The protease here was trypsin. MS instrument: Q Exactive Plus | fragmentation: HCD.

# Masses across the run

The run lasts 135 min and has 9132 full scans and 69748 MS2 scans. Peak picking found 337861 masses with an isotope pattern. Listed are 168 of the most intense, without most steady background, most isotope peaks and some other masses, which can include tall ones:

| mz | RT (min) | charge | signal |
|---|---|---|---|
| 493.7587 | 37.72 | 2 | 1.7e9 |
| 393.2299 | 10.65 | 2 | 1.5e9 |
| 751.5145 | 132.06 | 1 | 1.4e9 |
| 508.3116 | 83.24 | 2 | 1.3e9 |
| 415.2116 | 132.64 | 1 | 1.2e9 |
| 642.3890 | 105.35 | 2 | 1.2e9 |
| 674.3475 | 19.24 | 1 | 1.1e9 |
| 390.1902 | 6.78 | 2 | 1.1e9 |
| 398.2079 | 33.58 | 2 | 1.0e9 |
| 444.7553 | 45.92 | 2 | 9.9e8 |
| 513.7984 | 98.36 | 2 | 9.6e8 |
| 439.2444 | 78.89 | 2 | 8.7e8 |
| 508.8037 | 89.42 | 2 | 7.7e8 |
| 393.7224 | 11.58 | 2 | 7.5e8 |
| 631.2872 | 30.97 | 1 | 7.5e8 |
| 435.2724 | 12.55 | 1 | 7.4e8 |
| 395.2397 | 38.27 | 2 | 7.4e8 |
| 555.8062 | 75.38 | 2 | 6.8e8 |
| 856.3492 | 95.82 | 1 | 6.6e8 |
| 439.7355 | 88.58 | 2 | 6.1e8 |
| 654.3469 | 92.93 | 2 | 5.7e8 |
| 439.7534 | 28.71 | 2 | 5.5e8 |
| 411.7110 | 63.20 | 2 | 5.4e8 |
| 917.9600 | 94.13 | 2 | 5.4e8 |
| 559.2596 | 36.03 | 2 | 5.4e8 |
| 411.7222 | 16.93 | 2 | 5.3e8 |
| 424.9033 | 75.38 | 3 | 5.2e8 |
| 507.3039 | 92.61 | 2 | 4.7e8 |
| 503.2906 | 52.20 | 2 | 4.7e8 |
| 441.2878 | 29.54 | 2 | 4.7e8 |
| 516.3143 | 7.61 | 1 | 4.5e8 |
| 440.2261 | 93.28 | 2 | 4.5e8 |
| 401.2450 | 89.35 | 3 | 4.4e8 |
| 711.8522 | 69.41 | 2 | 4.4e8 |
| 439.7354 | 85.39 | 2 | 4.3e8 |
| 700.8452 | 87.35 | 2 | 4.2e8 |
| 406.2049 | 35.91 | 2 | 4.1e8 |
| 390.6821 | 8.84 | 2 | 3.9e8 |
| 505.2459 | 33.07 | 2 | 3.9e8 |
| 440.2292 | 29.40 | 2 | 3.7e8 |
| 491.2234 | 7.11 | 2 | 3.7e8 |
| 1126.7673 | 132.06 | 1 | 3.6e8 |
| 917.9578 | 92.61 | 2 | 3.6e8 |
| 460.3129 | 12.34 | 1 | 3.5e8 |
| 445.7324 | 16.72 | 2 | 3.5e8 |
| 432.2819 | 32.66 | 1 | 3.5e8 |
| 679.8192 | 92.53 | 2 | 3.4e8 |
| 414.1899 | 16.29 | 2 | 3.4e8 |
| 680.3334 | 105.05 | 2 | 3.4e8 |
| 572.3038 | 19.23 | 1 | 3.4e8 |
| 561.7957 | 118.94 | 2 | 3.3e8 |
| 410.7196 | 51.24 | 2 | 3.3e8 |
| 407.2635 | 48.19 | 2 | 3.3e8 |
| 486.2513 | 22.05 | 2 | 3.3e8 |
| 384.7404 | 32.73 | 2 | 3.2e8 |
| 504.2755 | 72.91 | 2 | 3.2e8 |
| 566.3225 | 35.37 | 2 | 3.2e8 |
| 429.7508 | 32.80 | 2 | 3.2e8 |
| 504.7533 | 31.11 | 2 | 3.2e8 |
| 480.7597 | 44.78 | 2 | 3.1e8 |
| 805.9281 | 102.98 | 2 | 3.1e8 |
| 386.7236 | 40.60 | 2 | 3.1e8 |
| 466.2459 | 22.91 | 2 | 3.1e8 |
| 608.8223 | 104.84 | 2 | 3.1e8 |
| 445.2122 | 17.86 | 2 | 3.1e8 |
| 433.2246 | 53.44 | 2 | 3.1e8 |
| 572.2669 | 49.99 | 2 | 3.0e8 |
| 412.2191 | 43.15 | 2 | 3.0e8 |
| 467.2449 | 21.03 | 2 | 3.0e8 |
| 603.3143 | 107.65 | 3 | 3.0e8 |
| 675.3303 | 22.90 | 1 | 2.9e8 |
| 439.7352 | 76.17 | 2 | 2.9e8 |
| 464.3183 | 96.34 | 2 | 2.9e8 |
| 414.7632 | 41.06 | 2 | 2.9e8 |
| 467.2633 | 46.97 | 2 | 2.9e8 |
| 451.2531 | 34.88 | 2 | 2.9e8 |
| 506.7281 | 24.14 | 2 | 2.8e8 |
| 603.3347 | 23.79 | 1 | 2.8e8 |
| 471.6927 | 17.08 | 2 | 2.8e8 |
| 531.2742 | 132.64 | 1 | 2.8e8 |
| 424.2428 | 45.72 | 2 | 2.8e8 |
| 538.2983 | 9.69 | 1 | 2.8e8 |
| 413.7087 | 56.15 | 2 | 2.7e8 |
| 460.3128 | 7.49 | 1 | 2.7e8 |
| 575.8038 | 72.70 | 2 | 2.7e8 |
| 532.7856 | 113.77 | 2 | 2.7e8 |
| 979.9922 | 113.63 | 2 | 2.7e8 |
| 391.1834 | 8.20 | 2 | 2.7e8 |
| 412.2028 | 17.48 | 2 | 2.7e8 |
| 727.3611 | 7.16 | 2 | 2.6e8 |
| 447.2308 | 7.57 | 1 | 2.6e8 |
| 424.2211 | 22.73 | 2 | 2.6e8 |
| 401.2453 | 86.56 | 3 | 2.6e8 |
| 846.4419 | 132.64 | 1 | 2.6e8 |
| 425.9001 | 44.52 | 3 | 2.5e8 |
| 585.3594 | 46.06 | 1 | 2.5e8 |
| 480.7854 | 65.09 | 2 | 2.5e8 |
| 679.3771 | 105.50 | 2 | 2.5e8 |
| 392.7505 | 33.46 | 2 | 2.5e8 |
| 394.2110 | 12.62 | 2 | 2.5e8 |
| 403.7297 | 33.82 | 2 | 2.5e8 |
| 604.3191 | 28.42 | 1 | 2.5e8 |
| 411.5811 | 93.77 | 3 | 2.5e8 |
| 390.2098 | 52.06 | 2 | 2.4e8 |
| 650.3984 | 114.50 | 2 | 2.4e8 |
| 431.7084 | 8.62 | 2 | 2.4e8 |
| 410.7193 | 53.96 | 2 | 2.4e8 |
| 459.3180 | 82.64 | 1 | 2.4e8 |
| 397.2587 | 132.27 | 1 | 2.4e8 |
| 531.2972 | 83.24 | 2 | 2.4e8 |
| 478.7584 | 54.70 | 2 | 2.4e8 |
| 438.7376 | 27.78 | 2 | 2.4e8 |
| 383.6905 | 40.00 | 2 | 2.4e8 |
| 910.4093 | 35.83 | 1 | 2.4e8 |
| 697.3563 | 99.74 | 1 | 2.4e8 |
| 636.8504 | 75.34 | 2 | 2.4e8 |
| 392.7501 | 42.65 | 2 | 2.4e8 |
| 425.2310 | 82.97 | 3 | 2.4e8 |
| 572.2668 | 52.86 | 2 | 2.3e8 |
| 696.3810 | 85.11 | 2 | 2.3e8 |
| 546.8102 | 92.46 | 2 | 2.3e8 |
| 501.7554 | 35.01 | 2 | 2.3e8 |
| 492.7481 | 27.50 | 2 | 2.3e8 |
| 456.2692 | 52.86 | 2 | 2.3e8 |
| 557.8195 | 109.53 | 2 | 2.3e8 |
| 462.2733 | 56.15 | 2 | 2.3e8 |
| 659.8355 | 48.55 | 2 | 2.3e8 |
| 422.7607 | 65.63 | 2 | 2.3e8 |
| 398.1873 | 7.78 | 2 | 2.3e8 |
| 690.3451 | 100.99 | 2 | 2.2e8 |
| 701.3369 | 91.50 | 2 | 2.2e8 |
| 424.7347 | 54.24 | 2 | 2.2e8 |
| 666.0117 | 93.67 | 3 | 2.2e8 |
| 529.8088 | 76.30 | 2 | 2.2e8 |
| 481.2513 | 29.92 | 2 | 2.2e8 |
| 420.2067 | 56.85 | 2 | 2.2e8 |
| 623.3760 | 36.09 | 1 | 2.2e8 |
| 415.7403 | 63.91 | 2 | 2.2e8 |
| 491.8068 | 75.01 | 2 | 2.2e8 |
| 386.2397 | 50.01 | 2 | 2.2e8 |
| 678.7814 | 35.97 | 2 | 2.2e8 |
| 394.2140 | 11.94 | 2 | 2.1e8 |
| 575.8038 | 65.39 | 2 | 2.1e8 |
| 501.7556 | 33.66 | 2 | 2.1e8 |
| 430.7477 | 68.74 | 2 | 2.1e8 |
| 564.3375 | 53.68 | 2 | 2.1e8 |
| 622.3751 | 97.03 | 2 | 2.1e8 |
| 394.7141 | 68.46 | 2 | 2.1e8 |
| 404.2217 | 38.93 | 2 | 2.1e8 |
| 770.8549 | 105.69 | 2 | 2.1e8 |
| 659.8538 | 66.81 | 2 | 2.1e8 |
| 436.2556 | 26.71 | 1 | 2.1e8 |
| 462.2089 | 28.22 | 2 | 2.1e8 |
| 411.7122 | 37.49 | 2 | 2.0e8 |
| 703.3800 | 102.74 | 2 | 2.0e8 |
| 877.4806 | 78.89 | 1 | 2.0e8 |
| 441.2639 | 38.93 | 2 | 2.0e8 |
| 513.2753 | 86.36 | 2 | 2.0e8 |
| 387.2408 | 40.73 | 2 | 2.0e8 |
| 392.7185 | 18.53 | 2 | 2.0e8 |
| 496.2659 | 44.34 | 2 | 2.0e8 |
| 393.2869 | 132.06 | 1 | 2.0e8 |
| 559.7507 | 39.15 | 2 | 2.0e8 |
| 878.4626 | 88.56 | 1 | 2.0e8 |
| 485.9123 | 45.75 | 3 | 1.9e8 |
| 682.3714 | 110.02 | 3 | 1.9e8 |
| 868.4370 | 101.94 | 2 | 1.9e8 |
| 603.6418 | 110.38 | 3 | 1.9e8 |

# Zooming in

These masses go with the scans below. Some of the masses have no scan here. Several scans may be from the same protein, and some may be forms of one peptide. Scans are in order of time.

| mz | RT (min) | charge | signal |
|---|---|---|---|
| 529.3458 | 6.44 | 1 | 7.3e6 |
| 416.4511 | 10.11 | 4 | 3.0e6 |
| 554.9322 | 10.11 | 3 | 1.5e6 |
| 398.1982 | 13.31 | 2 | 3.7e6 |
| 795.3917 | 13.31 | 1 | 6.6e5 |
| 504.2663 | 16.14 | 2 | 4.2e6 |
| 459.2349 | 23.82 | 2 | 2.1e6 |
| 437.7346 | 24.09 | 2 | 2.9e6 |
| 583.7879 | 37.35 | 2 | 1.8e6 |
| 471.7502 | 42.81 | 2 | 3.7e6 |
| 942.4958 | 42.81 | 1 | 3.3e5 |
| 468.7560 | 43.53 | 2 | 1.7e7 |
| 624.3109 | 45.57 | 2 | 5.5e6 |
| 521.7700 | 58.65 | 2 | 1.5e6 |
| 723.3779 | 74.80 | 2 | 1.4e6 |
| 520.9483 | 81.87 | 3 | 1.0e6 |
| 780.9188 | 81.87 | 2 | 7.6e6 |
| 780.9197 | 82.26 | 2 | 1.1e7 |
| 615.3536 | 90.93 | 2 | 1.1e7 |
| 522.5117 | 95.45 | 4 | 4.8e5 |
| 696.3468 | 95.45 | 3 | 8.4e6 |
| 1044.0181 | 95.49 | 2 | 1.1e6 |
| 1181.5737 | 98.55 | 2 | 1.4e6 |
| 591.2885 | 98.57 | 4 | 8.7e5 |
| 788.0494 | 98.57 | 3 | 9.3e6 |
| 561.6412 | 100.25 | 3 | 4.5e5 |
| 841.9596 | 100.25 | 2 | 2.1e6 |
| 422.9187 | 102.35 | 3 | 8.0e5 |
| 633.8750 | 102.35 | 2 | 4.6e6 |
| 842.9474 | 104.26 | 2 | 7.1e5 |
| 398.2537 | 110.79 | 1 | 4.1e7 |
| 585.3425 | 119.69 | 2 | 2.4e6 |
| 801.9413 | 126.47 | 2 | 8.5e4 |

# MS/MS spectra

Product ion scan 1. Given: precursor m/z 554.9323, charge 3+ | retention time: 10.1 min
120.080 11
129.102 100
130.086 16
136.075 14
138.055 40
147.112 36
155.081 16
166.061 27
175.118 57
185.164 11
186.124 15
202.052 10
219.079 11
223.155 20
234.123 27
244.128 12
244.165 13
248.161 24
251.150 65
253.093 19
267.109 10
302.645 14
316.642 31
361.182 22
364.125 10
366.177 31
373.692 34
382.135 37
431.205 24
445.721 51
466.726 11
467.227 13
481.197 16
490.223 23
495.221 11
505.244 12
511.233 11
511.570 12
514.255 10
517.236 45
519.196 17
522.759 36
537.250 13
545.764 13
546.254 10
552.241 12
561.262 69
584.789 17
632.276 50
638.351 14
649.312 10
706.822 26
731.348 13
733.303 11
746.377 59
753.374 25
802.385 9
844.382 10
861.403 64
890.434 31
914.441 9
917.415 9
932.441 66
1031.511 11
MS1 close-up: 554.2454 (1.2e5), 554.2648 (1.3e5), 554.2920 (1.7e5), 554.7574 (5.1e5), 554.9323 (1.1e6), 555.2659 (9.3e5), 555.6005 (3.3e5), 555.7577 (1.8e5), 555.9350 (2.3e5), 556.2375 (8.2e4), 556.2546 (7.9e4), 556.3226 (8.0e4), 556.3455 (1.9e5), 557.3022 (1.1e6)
Leading candidate: LHDEHVAN(+0.98)GKAEGER
Assignment confidence: 99%
Other contenders: nothing close
Marked peaks: 175.118 y1, 186.124 int(GK), 223.155 a2, 251.150 b2, 253.093 int(HD), 267.109 int(EH), 316.642 b5²⁺, 361.182 y3, 364.125 int(HDE-H2O), 366.177 b3, 373.692 y7²⁺, 382.135 int(HDE), 431.205 y8²⁺, 466.726 y9²⁺, 467.227 a4, 490.223 y4, 495.221 b4, 517.236 y14³⁺, 519.196 int(HDEH), 561.262 y5, 584.789 y11²⁺, 632.276 b5, 649.312 y12²⁺, 706.822 y13²⁺, 731.348 b6, 746.377 y7, 802.385 b7, 844.382 y8-NH3, 861.403 y8, 914.441 y9-H2O, 917.415 b8, 932.441 y9, 1031.511 y10

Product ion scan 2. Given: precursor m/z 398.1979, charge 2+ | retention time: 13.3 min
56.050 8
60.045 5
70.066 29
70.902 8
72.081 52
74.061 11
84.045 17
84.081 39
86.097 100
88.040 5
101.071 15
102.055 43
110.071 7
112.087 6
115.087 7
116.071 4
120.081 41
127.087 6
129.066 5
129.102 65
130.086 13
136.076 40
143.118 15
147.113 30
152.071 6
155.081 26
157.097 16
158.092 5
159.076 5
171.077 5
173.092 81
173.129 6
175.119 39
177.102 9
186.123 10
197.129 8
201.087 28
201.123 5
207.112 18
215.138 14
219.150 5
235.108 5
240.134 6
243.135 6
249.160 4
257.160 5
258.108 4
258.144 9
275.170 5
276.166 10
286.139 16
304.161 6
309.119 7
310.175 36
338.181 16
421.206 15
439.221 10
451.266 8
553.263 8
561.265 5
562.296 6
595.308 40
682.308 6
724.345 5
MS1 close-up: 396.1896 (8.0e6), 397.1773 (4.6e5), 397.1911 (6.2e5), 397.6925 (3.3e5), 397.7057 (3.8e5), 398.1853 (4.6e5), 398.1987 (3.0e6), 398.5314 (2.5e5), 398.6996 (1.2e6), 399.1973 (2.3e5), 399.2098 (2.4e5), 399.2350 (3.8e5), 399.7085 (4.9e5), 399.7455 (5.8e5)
Leading candidate: AEGVEYK
Assignment confidence: 90%
Other contenders: nothing close
Marked peaks: 72.081 Imm-V, 84.045 Imm-E-H2O, 84.081 Imm-K-NH3, 102.055 Imm-E, 129.102 y1-H2O, 130.086 y1-NH3, 136.076 Imm-Y, 147.113 y1, 173.092 a2, 201.087 b2, 258.108 b3, 286.139 int(EGV), 310.175 y2, 421.206 y3-H2O, 439.221 y3, 595.308 y5, 724.345 y6

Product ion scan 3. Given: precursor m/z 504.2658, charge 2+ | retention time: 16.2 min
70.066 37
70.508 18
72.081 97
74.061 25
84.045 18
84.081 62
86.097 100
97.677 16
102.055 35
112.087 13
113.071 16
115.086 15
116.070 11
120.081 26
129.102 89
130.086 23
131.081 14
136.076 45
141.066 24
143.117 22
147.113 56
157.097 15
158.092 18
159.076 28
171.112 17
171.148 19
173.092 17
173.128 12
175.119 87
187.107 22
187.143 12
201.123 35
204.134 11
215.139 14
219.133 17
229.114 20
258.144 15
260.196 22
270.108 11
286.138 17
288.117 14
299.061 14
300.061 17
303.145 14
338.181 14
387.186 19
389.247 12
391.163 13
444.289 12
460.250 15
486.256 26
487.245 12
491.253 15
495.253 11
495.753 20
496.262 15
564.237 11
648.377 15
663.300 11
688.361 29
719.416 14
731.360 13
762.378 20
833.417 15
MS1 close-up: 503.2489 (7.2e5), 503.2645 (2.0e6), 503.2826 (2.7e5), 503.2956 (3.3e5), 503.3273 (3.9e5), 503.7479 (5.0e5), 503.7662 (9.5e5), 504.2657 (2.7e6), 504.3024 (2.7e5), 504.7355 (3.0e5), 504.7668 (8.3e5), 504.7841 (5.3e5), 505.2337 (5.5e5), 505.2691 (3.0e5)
Leading candidate: YRDEVVAR
Assignment confidence: 98%
Other contenders: nothing close
Marked peaks: 72.081 Imm-V, 84.045 Imm-E-H2O, 102.055 Imm-E, 112.087 Imm-R-NH3, 136.076 Imm-Y, 158.092 y1-NH3, 175.119 y1, 303.145 b2-NH3, 444.289 y4, 495.253 parent-H2O²⁺, 495.753 parent-NH3²⁺, 564.237 b4, 663.300 b5, 688.361 y6, 762.378 b6, 833.417 b7

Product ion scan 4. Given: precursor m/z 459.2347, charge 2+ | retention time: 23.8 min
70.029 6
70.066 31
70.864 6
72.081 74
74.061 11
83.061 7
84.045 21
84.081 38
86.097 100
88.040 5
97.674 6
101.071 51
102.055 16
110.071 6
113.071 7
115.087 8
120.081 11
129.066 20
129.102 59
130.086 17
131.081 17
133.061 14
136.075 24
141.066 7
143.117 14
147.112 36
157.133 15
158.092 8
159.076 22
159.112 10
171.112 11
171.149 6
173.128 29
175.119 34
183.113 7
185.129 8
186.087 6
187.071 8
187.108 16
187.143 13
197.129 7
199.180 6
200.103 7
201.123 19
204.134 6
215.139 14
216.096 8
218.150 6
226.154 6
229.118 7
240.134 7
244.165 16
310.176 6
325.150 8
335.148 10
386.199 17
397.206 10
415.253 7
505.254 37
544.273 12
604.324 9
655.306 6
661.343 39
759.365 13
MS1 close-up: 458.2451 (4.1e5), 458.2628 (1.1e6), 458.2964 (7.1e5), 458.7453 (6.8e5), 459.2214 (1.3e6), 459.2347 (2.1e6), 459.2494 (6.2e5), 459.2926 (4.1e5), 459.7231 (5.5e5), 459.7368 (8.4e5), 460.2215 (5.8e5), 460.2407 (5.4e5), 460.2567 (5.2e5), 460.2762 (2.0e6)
Leading candidate: GAQGVGLC(+57.02)R
Assignment confidence: 99%
Other contenders: nothing close
Marked peaks: 72.081 Imm-V, 84.045 Imm-Q-NH3, 86.097 Imm-L/I, 101.071 a2, 129.066 b2, 158.092 y1-NH3, 175.119 y1, 335.148 y2, 505.254 y4, 604.324 y5, 661.343 y6

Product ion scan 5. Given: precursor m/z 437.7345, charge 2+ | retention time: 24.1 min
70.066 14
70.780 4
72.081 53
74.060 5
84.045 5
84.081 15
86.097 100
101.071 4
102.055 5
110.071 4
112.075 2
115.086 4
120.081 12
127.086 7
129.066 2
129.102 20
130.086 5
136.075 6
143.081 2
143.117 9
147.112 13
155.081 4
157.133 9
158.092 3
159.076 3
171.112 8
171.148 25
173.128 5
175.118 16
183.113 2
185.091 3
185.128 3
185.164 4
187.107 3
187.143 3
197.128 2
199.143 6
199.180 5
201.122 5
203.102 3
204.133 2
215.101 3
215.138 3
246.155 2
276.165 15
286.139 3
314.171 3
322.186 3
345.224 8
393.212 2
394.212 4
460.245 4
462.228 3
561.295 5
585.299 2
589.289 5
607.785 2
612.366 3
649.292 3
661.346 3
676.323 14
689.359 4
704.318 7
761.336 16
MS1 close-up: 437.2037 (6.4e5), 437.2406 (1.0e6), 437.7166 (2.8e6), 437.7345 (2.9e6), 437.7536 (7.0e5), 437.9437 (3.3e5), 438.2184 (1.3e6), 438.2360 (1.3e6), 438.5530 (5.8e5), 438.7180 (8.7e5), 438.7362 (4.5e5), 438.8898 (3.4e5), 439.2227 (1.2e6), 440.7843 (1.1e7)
Leading candidate: VVDVADTR
Assignment confidence: 98%
Other contenders: nothing close
Marked peaks: 72.081 Imm-V, 74.060 Imm-T, 158.092 y1-NH3, 171.148 a2, 175.118 y1, 199.143 b2, 276.165 y2, 286.139 int(DVA), 314.171 b3, 462.228 y4, 561.295 y5, 676.323 y6

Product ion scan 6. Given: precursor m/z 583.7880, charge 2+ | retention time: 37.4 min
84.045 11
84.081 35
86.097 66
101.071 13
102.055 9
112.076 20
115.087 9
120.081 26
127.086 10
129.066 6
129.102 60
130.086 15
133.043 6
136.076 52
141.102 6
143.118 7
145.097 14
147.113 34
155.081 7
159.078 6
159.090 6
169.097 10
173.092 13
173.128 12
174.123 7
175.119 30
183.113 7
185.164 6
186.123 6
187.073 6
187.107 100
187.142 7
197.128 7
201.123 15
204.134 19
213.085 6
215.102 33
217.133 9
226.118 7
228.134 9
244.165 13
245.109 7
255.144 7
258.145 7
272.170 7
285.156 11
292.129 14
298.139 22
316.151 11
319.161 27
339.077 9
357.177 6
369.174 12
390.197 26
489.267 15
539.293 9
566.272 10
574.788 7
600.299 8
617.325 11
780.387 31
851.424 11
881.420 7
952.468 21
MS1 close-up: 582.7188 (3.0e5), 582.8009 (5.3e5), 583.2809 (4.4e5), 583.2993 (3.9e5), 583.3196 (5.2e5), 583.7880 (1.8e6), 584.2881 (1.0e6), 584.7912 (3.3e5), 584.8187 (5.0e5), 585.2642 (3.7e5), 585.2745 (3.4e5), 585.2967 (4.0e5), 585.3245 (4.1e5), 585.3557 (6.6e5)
Leading candidate: DVTAYQVADGK
Assignment confidence: 99%
Other contenders: nothing close
Marked peaks: 84.045 Imm-Q-NH3, 84.081 Imm-K-NH3, 101.071 Imm-Q, 129.102 y1-H2O, 130.086 y1-NH3, 136.076 Imm-Y, 145.097 int(TA-CO), 147.113 y1, 155.081 int(TA-H2O), 159.078 int(AD-CO), 173.092 int(TA), 173.128 int(VT-CO), 183.113 int(VT-H2O), 186.123 y2-H2O, 187.073 int(AD), 187.107 a2, 201.123 int(VT), 204.134 y2, 215.102 b2, 228.134 int(QV), 292.129 int(YQ), 298.139 b3-H2O, 316.151 b3, 319.161 y3, 369.174 b4-H2O, 390.197 y4, 489.267 y5, 600.299 y6-NH3, 617.325 y6, 780.387 y7, 851.424 y8, 952.468 y9

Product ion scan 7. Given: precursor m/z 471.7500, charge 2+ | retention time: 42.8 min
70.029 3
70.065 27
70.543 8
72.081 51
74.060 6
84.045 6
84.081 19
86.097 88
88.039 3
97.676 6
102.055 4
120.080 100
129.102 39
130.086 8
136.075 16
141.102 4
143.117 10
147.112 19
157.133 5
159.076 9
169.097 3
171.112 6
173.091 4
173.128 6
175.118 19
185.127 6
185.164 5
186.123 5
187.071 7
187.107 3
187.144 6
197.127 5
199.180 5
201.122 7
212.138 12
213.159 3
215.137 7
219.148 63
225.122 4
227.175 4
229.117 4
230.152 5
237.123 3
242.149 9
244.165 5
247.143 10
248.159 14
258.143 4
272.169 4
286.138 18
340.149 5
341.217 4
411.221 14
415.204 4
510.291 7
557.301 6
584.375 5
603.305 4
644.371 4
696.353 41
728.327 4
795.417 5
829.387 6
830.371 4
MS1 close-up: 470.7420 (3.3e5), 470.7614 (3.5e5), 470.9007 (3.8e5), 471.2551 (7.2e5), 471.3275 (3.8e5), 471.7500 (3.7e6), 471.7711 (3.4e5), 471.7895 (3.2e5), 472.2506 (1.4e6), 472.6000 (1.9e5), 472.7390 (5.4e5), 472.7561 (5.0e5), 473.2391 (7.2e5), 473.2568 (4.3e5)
Leading candidate: FVGEVYTK
Assignment confidence: 99%
Other contenders: nothing close
Marked peaks: 72.081 Imm-V, 74.060 Imm-T, 84.045 Imm-E-H2O, 84.081 Imm-K-NH3, 102.055 Imm-E, 120.080 Imm-F, 129.102 y1-H2O, 130.086 y1-NH3, 136.075 Imm-Y, 147.112 y1, 159.076 int(GE-CO), 187.071 int(GE), 201.122 int(EV-CO), 219.148 a2, 229.117 int(EV), 230.152 y2-H2O, 247.143 b2, 248.159 y2, 286.138 int(VGE), 411.221 y3, 510.291 y4, 696.353 y6, 795.417 y7

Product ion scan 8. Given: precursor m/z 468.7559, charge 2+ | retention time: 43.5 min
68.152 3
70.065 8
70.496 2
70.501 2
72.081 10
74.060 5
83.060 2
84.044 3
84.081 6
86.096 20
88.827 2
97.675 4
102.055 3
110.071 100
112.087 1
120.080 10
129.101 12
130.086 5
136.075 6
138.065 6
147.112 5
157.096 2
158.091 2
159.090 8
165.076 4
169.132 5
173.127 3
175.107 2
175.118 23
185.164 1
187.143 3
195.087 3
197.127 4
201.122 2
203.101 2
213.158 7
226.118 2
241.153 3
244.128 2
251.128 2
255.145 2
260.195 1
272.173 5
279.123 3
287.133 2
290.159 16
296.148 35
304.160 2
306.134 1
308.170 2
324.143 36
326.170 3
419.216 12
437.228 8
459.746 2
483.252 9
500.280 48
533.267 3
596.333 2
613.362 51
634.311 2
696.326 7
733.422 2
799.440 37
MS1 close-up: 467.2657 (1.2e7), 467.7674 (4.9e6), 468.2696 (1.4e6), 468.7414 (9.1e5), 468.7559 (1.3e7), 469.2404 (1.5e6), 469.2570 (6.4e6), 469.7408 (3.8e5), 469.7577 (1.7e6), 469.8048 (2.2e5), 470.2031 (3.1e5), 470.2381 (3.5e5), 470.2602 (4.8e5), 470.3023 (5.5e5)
Leading candidate: HWIPVER
Assignment confidence: 99%
Other contenders: nothing close
Marked peaks: 70.065 Imm-P, 72.081 Imm-V, 84.044 Imm-E-H2O, 86.096 Imm-L/I, 102.055 Imm-E, 110.071 Imm-H, 112.087 Imm-R-NH3, 158.091 y1-NH3, 159.090 Imm-W, 169.132 int(PV-CO), 175.118 y1, 197.127 int(PV), 287.133 y2-NH3, 296.148 a2, 304.160 y2, 306.134 b2-H2O, 308.170 b5-H2O²⁺, 324.143 b2, 326.170 int(PVE), 419.216 b3-H2O, 437.228 b3, 459.746 parent-H2O²⁺, 483.252 y4-NH3, 500.280 y4, 596.333 y5-NH3, 613.362 y5, 799.440 y6

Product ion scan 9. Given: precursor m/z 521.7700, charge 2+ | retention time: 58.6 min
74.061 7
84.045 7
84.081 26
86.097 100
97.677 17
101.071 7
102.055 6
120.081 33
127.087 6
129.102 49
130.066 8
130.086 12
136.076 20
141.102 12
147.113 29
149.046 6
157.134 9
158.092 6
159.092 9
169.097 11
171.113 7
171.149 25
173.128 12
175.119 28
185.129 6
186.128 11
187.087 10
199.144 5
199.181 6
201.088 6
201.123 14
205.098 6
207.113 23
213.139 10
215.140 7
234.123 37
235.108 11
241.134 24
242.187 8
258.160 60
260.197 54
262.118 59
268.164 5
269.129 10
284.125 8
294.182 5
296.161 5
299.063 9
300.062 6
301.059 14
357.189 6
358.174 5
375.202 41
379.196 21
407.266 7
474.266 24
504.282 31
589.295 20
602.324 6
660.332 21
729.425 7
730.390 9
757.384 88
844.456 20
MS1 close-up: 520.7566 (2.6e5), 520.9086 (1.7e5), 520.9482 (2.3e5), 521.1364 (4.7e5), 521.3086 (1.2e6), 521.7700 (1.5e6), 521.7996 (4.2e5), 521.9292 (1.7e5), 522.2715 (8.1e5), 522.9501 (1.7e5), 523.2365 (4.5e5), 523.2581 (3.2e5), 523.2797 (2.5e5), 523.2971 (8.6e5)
Leading candidate: WVPADVAER
Assignment confidence: 99%
Other contenders: nothing close
Marked peaks: 84.045 Imm-E-H2O, 102.055 Imm-E, 158.092 y1-NH3, 159.092 Imm-W, 175.119 y1, 258.160 a2, 268.164 int(VPA), 284.125 int(PAD), 357.189 y3-H2O, 358.174 y3-NH3, 375.202 y3, 379.196 y7²⁺, 474.266 y4, 589.295 y5, 660.332 y6, 757.384 y7

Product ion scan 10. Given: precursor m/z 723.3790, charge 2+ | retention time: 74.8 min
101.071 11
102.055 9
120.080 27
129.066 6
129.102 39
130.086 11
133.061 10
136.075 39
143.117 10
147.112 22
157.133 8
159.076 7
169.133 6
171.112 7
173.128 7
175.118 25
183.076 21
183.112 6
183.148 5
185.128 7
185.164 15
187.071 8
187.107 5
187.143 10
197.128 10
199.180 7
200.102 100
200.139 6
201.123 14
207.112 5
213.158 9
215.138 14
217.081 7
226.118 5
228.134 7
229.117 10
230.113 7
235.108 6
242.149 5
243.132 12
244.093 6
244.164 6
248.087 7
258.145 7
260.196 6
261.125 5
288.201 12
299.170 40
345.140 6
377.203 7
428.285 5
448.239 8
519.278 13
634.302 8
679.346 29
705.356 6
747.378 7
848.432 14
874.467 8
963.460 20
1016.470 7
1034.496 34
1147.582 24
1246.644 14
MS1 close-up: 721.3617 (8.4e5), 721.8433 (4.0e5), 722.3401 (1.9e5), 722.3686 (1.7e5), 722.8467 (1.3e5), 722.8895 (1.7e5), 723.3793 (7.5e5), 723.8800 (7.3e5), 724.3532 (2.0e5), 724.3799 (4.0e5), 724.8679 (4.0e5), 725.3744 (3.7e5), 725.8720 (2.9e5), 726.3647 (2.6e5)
Leading candidate: AQVLADTLDAATEK
Assignment confidence: 99%
Other contenders: nothing close
Marked peaks: 101.071 Imm-Q, 102.055 Imm-E, 129.102 y1-H2O, 130.086 y1-NH3, 147.112 y1, 157.133 int(LA-CO), 159.076 int(AD-CO), 183.076 b2-NH3, 185.128 int(LA), 185.164 int(VL-CO), 187.071 int(AD), 187.143 int(TL-CO), 197.128 int(TL-H2O), 200.102 b2, 200.139 int(QV-CO), 201.123 int(LD-CO), 213.158 int(VL), 215.138 int(TL), 217.081 int(DT), 228.134 int(QV), 229.117 int(LD), 258.145 y2-H2O, 299.170 b3, 377.203 y3, 448.239 y4, 519.278 y5, 634.302 y6, 679.346 y13-NH3²⁺, 848.432 y8, 963.460 y9, 1034.496 y10, 1147.582 y11, 1246.644 y12

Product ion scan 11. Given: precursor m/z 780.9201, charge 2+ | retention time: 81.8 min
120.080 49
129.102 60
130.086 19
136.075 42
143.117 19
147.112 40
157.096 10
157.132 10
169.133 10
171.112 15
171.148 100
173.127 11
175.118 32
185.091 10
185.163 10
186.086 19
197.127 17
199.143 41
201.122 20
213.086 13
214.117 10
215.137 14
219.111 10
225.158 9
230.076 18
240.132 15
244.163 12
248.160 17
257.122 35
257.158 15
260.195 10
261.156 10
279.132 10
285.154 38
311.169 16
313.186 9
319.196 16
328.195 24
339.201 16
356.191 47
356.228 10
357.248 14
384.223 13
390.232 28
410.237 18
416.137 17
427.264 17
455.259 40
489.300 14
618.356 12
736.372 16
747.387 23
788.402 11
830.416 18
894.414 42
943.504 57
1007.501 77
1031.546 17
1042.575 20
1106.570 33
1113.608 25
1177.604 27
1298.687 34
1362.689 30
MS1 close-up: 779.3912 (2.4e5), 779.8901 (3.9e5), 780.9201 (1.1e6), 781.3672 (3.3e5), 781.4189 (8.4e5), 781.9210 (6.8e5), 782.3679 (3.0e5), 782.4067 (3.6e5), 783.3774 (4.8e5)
Leading candidate: VVGGAAVLM(+15.99)EEVAATK
Assignment confidence: 99%
Other contenders: nothing close
Marked peaks: 129.102 y1-H2O, 130.086 y1-NH3, 143.117 int(AV-CO), 147.112 y1, 157.096 int(VG), 171.112 int(AV), 171.148 a2, 186.086 int(GGA), 199.143 b2, 214.117 int(VGG), 248.160 y2, 257.122 int(GGAA), 285.154 int(VGGA), 313.186 b4, 319.196 y3, 356.228 a5, 384.223 b5, 390.232 y4, 427.264 a6, 455.259 b6, 489.300 y5, 747.387 y7, 830.416 y8-CH4SO, 894.414 y8, 943.504 y9-CH4SO, 1007.501 y9, 1042.575 y10-CH4SO, 1106.570 y10, 1113.608 y11-CH4SO, 1177.604 y11, 1298.687 y14-CH4SO, 1362.689 y14

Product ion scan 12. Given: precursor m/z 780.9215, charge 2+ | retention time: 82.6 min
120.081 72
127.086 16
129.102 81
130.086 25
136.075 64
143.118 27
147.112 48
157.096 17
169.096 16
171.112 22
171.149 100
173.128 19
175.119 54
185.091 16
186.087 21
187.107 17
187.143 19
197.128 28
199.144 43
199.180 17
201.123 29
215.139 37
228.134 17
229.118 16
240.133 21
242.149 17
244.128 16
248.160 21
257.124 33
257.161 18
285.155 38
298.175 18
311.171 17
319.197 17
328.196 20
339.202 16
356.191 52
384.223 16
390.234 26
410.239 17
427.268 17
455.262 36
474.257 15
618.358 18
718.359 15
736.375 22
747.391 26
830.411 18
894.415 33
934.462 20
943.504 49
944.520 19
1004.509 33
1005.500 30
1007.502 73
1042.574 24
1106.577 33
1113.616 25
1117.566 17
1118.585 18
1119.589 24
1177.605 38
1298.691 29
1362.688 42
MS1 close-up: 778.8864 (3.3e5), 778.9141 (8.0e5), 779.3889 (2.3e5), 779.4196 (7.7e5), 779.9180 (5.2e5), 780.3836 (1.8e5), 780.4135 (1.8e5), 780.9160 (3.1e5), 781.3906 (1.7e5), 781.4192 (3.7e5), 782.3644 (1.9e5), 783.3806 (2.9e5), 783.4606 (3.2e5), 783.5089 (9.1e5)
The same precursor as scan 11. Recurring here: that scan's y3, y4, y7, y8, y9, y10, y11 and y14.
Leading candidate: VVGGAAVLM(+15.99)EEVAATK
Assignment confidence: 99%
Other contenders: nothing close
Marked peaks: 129.102 y1-H2O, 130.086 y1-NH3, 147.112 y1, 171.149 a2, 186.087 int(GGA), 199.144 b2, 242.149 int(AAV), 244.128 int(AAT), 248.160 y2, 257.124 int(GGAA), 285.155 int(VGGA), 319.197 y3, 384.223 b5, 390.234 y4, 427.268 a6, 455.262 b6, 747.391 y7, 894.415 y8, 943.504 b10, 1007.502 y9, 1042.574 y10-CH4SO, 1106.577 y10, 1113.616 y11-CH4SO, 1177.605 y11, 1298.691 y14-CH4SO, 1362.688 y14

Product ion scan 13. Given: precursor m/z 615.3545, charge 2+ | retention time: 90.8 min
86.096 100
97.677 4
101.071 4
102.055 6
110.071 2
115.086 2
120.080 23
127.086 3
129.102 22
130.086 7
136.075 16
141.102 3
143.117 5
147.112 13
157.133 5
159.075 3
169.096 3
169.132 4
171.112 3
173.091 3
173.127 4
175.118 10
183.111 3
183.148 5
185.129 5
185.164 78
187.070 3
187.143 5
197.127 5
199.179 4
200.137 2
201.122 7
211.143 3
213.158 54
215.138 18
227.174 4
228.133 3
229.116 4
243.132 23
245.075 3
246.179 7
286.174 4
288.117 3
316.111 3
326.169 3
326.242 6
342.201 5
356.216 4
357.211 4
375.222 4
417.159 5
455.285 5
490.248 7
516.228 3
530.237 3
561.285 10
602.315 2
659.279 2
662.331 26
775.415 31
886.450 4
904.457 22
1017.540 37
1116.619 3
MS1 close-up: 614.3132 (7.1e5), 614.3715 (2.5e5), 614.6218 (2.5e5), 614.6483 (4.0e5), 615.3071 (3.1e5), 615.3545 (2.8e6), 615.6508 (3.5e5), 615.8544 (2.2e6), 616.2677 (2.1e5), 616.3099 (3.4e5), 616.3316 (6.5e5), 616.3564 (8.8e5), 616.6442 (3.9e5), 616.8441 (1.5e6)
Leading candidate: LVLEITADEVK
Assignment confidence: 99%
Other contenders: nothing close
Marked peaks: 86.096 Imm-L/I, 102.055 Imm-E, 129.102 y1-H2O, 130.086 y1-NH3, 147.112 y1, 159.075 int(AD-CO), 173.091 int(TA), 185.164 a2, 187.070 int(AD), 187.143 int(IT-CO), 197.127 int(IT-H2O), 201.122 int(EV-CO), 213.158 b2, 215.138 int(IT), 229.116 int(EV), 243.132 int(LE), 245.075 int(DE), 246.179 y2, 286.174 int(ITA), 288.117 int(TAD), 316.111 int(ADE), 326.242 b3, 342.201 int(VLE), 356.216 int(LEI), 357.211 y3-H2O, 375.222 y3, 417.159 int(TADE), 455.285 b4, 490.248 y4, 561.285 y5, 662.331 y6, 775.415 y7, 886.450 y8-H2O, 904.457 y8, 1017.540 y9

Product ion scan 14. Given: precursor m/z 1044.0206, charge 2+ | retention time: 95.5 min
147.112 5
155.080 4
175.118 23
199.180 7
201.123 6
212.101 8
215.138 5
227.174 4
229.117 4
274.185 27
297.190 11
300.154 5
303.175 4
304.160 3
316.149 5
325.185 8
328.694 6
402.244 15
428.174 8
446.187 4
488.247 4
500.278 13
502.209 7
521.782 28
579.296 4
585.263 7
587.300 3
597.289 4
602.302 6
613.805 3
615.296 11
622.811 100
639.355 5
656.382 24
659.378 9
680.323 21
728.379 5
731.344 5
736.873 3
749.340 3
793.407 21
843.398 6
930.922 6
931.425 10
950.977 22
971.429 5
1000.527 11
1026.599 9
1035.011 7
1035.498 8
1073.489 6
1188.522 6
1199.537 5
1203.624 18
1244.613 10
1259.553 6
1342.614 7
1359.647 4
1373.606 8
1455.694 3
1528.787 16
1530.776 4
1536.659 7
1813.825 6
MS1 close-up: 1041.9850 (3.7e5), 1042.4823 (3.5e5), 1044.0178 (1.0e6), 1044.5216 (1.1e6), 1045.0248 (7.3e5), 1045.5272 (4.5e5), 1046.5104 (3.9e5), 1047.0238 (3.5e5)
Leading candidate: ADISDLLDSDSLADRPEVR
Assignment confidence: 99%
Other contenders: nothing close
Marked peaks: 175.118 y1, 199.180 int(LL-CO), 201.123 int(IS), 227.174 int(LL), 229.117 int(DI), 274.185 y2, 300.154 b3, 316.149 int(DIS), 500.278 y4, 502.209 b5, 521.782 y9²⁺, 579.296 y10²⁺, 587.300 a6, 597.289 b6-H2O, 613.805 y11-H2O²⁺, 615.296 b6, 622.811 y11²⁺, 639.355 y5-NH3, 656.382 y5, 680.323 y12²⁺, 728.379 b7, 736.873 y13²⁺, 793.407 y14²⁺, 843.398 b8, 950.977 y17²⁺, 1035.011 parent-H2O²⁺, 1035.498 parent-NH3²⁺, 1244.613 y11, 1342.614 y12-NH3, 1359.647 y12, 1455.694 y13-NH3, 1813.825 b17

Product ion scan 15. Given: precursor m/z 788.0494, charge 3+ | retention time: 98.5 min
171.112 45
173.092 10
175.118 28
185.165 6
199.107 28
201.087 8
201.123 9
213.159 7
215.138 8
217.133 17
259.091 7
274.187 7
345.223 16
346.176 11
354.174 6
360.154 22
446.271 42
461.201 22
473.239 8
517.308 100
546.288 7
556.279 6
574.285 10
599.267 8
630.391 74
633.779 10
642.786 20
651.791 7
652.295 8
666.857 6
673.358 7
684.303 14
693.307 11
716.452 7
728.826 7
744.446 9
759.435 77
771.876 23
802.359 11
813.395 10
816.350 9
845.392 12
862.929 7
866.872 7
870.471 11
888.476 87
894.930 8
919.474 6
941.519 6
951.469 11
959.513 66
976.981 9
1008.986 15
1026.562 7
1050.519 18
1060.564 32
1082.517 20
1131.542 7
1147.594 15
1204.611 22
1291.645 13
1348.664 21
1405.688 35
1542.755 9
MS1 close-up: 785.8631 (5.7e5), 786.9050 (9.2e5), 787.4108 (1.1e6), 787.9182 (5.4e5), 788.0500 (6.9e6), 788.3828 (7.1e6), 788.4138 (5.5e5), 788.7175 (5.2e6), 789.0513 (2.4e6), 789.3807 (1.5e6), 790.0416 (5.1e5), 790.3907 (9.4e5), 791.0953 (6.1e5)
Leading candidate: TPFDLVM(+15.99)HGGSGSTAEEIATAVR
Assignment confidence: 99%
Other contenders: nothing close
Marked peaks: 171.112 a2, 173.092 int(TA), 175.118 y1, 185.165 int(LV-CO), 199.107 b2, 201.087 int(AE), 213.159 int(LV), 259.091 int(EE), 274.187 y2, 345.223 y3, 346.176 b3, 360.154 int(PFD), 446.271 y4, 461.201 b4, 473.239 int(PFDL), 517.308 y5, 546.288 a5, 556.279 b5-H2O, 574.285 b5, 599.267 b12-H2O²⁺, 630.391 y6, 642.786 b13-H2O²⁺, 651.791 b13²⁺, 652.295 b13²⁺ isotope, 673.358 b6, 693.307 b14-H2O²⁺, 728.826 b15-H2O²⁺, 759.435 y7, 771.876 y16²⁺, 802.359 b16²⁺, 813.395 y17-CH4SO²⁺, 845.392 y17²⁺, 862.929 y18-CH4SO²⁺, 866.872 b17²⁺, 870.471 y8-H2O, 888.476 y8, 894.930 y18²⁺, 919.474 y19-CH4SO²⁺, 951.469 y19²⁺, 959.513 y9, 976.981 y20-CH4SO²⁺, 1008.986 y20²⁺, 1050.519 y21-CH4SO²⁺, 1060.564 y10, 1082.517 y21²⁺, 1147.594 y11, 1204.611 y12, 1291.645 y13, 1348.664 y14, 1405.688 y15, 1542.755 y16

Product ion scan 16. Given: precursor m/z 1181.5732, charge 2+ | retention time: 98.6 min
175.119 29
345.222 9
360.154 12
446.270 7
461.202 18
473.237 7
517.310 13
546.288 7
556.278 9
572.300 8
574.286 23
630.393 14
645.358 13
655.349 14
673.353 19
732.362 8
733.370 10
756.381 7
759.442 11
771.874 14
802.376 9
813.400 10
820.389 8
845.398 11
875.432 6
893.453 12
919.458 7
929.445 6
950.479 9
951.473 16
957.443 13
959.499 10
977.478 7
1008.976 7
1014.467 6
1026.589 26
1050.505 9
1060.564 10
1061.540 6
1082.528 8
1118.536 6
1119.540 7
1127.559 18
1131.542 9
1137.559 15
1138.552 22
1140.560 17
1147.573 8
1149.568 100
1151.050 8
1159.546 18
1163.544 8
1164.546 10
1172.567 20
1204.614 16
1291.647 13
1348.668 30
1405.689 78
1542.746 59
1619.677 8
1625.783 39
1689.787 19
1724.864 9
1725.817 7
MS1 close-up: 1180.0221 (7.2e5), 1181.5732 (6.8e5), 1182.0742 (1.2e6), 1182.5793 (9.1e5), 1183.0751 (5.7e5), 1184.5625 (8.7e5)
Same neutral mass as scan 15, at another charge and at about the same time. Recurring here: scan 15's y14, y15, y16, y16²⁺, y17²⁺, y19²⁺, y20²⁺ and y21²⁺.
Leading candidate: TPFDLVM(+15.99)HGGSGSTAEEIATAVR
Assignment confidence: 99%
Other contenders: nothing close
Marked peaks: 175.119 y1, 345.222 y3, 360.154 int(PFD), 446.270 y4, 461.202 b4, 473.237 int(PFDL), 517.310 y5, 546.288 a5, 556.278 b5-H2O, 574.286 b5, 630.393 y6, 645.358 a6, 655.349 b6-H2O, 673.353 b6, 759.442 y7, 771.874 y16²⁺, 802.376 b7-H2O, 813.400 y17-CH4SO²⁺, 820.389 b7, 845.398 y17²⁺, 893.453 b8-CH4SO, 951.473 y19²⁺, 957.443 b8, 959.499 y9, 1008.976 y20²⁺, 1014.467 b9, 1060.564 y10, 1082.528 y21²⁺, 1149.568 parent-CH4SO²⁺, 1172.567 parent-H2O²⁺, 1204.614 y12, 1291.647 y13, 1348.668 y14, 1405.689 y15, 1542.746 y16, 1625.783 y17-CH4SO, 1689.787 y17

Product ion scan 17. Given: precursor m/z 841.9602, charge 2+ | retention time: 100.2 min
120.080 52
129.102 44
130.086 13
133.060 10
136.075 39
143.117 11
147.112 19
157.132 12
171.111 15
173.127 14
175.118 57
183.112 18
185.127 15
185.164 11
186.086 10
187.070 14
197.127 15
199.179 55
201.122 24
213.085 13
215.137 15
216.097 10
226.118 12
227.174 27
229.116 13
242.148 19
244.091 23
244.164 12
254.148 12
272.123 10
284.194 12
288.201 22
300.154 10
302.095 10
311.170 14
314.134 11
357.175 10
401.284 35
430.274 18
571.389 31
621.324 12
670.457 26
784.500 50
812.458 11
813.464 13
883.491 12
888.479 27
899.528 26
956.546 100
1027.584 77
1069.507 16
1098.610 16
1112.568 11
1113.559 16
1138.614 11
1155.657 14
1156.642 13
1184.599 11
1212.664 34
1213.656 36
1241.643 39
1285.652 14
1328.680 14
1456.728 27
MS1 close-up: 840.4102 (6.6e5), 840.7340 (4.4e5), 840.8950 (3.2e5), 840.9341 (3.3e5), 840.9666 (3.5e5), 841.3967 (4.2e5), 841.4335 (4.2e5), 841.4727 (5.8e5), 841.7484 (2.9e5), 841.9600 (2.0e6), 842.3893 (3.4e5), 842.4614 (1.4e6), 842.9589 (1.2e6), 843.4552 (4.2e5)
Leading candidate: ILDEGQAGDNVGLLLR
Assignment confidence: 99%
Other contenders: nothing close
Marked peaks: 143.117 int(GL-CO), 171.111 int(GL), 175.118 y1, 186.086 int(GQ), 187.070 int(EG), 199.179 a2, 201.122 int(LD-CO), 227.174 b2, 229.116 int(LD), 244.091 int(AGD), 284.194 int(GLL), 288.201 y2, 302.095 int(DEG), 401.284 y3, 571.389 y5, 670.457 y6, 784.500 y7, 899.528 y8, 956.546 y9, 1027.584 y10, 1138.614 y11-NH3, 1212.664 y12, 1456.728 y14

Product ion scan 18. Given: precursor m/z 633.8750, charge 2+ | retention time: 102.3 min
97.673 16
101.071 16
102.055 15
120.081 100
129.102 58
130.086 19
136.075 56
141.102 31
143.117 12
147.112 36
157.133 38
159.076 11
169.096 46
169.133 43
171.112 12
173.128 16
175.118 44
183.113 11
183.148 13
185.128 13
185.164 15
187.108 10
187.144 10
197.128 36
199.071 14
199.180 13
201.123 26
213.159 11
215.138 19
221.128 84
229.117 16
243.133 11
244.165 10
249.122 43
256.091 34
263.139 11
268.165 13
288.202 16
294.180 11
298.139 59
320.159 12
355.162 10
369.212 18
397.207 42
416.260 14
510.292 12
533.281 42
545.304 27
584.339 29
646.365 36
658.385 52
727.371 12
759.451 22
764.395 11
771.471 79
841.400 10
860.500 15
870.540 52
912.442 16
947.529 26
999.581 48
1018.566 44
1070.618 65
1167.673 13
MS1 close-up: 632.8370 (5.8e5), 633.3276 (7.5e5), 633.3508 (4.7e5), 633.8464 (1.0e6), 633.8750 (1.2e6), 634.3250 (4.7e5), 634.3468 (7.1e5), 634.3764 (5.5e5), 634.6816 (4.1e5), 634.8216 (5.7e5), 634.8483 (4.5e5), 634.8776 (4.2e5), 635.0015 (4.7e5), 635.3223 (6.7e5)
Leading candidate: VPAEVLLEQLR
Assignment confidence: 99%
Other contenders: nothing close
Marked peaks: 101.071 Imm-Q, 102.055 Imm-E, 169.133 a2, 175.118 y1, 197.128 b2, 268.165 b3, 288.202 y2, 298.139 int(PAE), 369.212 a4, 397.207 b4, 416.260 y3, 510.292 int(PAEVL), 545.304 y4, 584.339 y10²⁺, 658.385 y5, 771.471 y6, 870.540 y7, 999.581 y8, 1070.618 y9, 1167.673 y10

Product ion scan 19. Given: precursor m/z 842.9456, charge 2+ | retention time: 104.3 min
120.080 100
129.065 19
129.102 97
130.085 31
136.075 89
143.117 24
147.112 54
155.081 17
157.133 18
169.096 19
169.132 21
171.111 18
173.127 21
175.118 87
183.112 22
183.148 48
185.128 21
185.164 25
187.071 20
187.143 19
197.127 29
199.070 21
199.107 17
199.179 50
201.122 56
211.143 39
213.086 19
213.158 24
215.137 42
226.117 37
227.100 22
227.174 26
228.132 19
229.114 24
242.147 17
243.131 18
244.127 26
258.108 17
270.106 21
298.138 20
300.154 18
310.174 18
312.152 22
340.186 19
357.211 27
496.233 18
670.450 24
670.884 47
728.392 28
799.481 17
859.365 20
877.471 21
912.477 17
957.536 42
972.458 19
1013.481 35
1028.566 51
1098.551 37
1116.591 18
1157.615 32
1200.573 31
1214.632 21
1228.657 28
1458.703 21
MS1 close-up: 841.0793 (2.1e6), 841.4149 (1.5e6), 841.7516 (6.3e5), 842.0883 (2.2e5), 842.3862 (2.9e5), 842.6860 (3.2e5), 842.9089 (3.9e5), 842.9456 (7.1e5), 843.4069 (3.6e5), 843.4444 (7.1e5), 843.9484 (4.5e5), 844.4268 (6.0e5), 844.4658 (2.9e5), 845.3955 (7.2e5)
Compared with scan 17, this peptide measures about 1.97 Da heavier. Shared peaks include that scan's b2, y1 and y6. Moved by the same mass: scan 17's y12 to 1214.632, y14 to 1458.703.
Leading candidate: ILDEGQ(+0.98)AGDN(+0.98)VGLLLR
Assignment confidence: 85%
Other contenders: nothing close
Marked peaks: 175.118 y1, 199.179 a2, 227.174 b2, 670.450 y6, 957.536 y9, 1028.566 y10, 1157.615 y11, 1214.632 y12, 1458.703 y14

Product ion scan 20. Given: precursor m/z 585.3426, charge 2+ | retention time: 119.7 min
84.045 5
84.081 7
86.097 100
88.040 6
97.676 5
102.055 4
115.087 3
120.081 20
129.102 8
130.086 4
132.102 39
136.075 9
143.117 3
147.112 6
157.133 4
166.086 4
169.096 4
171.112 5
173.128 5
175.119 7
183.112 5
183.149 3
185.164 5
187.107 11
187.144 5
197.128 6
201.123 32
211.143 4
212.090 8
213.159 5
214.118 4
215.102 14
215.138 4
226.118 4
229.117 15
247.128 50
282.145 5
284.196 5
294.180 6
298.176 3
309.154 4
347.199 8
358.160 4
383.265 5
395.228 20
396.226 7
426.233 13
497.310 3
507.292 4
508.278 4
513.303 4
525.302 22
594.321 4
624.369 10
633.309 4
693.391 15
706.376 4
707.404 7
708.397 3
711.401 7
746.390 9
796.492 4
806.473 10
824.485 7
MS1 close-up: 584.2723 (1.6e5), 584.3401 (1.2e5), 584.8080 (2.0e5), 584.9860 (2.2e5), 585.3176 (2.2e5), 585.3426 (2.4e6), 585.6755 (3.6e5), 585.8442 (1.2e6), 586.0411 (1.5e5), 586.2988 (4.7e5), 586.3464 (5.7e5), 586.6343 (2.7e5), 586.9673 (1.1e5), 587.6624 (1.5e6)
Leading candidate: VPTINVSLVDL
Assignment confidence: 99%
Other contenders: nothing close
Marked peaks: 86.097 Imm-L/I, 88.040 Imm-D, 132.102 y1, 169.096 int(VS-H2O), 173.128 int(SL-CO), 183.112 int(SL-H2O), 185.164 int(LV-CO), 187.107 int(VS), 187.144 int(TI-CO), 197.128 b2, 201.123 int(SL), 213.159 int(LV), 214.118 int(NV), 215.102 int(VD), 215.138 int(TI), 229.117 y2-H2O, 247.128 y2, 298.176 b3, 426.233 int(PTIN), 497.310 a5, 507.292 b5-H2O, 508.278 b5-NH3, 525.302 b5, 624.369 b6, 693.391 b7-H2O, 711.401 b7, 796.492 a8, 806.473 b8-H2O, 824.485 b8

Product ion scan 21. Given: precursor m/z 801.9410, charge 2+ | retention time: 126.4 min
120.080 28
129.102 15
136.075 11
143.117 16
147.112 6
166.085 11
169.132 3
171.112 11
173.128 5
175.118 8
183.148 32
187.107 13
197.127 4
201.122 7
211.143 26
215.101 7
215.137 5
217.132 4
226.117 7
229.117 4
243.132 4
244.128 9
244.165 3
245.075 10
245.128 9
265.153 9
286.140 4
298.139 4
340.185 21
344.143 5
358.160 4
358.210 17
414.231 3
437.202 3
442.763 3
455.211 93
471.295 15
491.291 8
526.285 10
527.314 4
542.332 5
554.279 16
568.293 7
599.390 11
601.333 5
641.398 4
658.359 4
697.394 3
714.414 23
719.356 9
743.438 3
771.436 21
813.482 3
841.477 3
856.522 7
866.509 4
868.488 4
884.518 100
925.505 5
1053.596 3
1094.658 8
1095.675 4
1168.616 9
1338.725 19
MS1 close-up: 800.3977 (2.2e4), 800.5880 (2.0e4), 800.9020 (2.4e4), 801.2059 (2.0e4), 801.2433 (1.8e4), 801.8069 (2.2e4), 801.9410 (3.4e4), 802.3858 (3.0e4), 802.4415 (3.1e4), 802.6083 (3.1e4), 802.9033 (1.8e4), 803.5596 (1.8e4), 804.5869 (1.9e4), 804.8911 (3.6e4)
Leading candidate: AVDKPFLLPIEDVF
Assignment confidence: 99%
Other contenders: nothing close
Marked peaks: 120.080 Imm-F, 143.117 a2, 166.085 y1, 171.112 b2, 265.153 y2, 286.140 b3, 340.185 int(PIE), 344.143 int(EDV), 358.160 int(IED), 358.210 int(PFL), 414.231 b4, 442.763 b8²⁺, 455.211 int(PIED), 471.295 int(PFLL), 491.291 b9²⁺, 554.279 int(PIEDV), 658.359 b6, 719.356 y6, 743.438 a7, 771.436 b7, 856.522 a8, 866.509 b8-H2O, 884.518 b8, 1094.658 b10, 1338.725 b12

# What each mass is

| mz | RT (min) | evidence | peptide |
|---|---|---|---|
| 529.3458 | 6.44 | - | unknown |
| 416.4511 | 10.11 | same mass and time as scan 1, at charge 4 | LHDEHVAN(+0.98)GKAEGER |
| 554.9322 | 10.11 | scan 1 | LHDEHVAN(+0.98)GKAEGER |
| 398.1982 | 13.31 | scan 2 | AEGVEYK |
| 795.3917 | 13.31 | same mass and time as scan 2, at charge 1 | AEGVEYK |
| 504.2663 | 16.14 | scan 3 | YRDEVVAR |
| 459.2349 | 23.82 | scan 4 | GAQGVGLC(+57.02)R |
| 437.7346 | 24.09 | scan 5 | VVDVADTR |
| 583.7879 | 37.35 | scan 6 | DVTAYQVADGK |
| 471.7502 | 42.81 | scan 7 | FVGEVYTK |
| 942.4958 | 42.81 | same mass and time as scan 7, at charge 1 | FVGEVYTK |
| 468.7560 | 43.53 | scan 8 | HWIPVER |
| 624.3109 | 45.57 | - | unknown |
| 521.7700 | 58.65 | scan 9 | WVPADVAER |
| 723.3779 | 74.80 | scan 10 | AQVLADTLDAATEK |
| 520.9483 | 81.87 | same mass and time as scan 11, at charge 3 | VVGGAAVLM(+15.99)EEVAATK |
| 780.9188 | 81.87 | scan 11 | VVGGAAVLM(+15.99)EEVAATK |
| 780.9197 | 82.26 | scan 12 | VVGGAAVLM(+15.99)EEVAATK |
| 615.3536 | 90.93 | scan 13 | LVLEITADEVK |
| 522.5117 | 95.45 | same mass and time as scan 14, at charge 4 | ADISDLLDSDSLADRPEVR |
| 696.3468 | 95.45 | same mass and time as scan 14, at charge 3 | ADISDLLDSDSLADRPEVR |
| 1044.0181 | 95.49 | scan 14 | ADISDLLDSDSLADRPEVR |
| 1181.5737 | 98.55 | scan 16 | TPFDLVM(+15.99)HGGSGSTAEEIATAVR |
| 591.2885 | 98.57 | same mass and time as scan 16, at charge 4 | TPFDLVM(+15.99)HGGSGSTAEEIATAVR |
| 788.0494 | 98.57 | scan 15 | TPFDLVM(+15.99)HGGSGSTAEEIATAVR |
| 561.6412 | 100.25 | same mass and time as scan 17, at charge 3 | ILDEGQAGDNVGLLLR |
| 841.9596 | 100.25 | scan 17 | ILDEGQAGDNVGLLLR |
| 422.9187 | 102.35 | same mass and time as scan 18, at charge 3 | VPAEVLLEQLR |
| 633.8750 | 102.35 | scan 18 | VPAEVLLEQLR |
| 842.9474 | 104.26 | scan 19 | ILDEGQ(+0.98)AGDN(+0.98)VGLLLR |
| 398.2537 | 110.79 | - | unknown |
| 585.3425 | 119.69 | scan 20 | VPTINVSLVDL |
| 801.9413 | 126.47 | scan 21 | AVDKPFLLPIEDVF |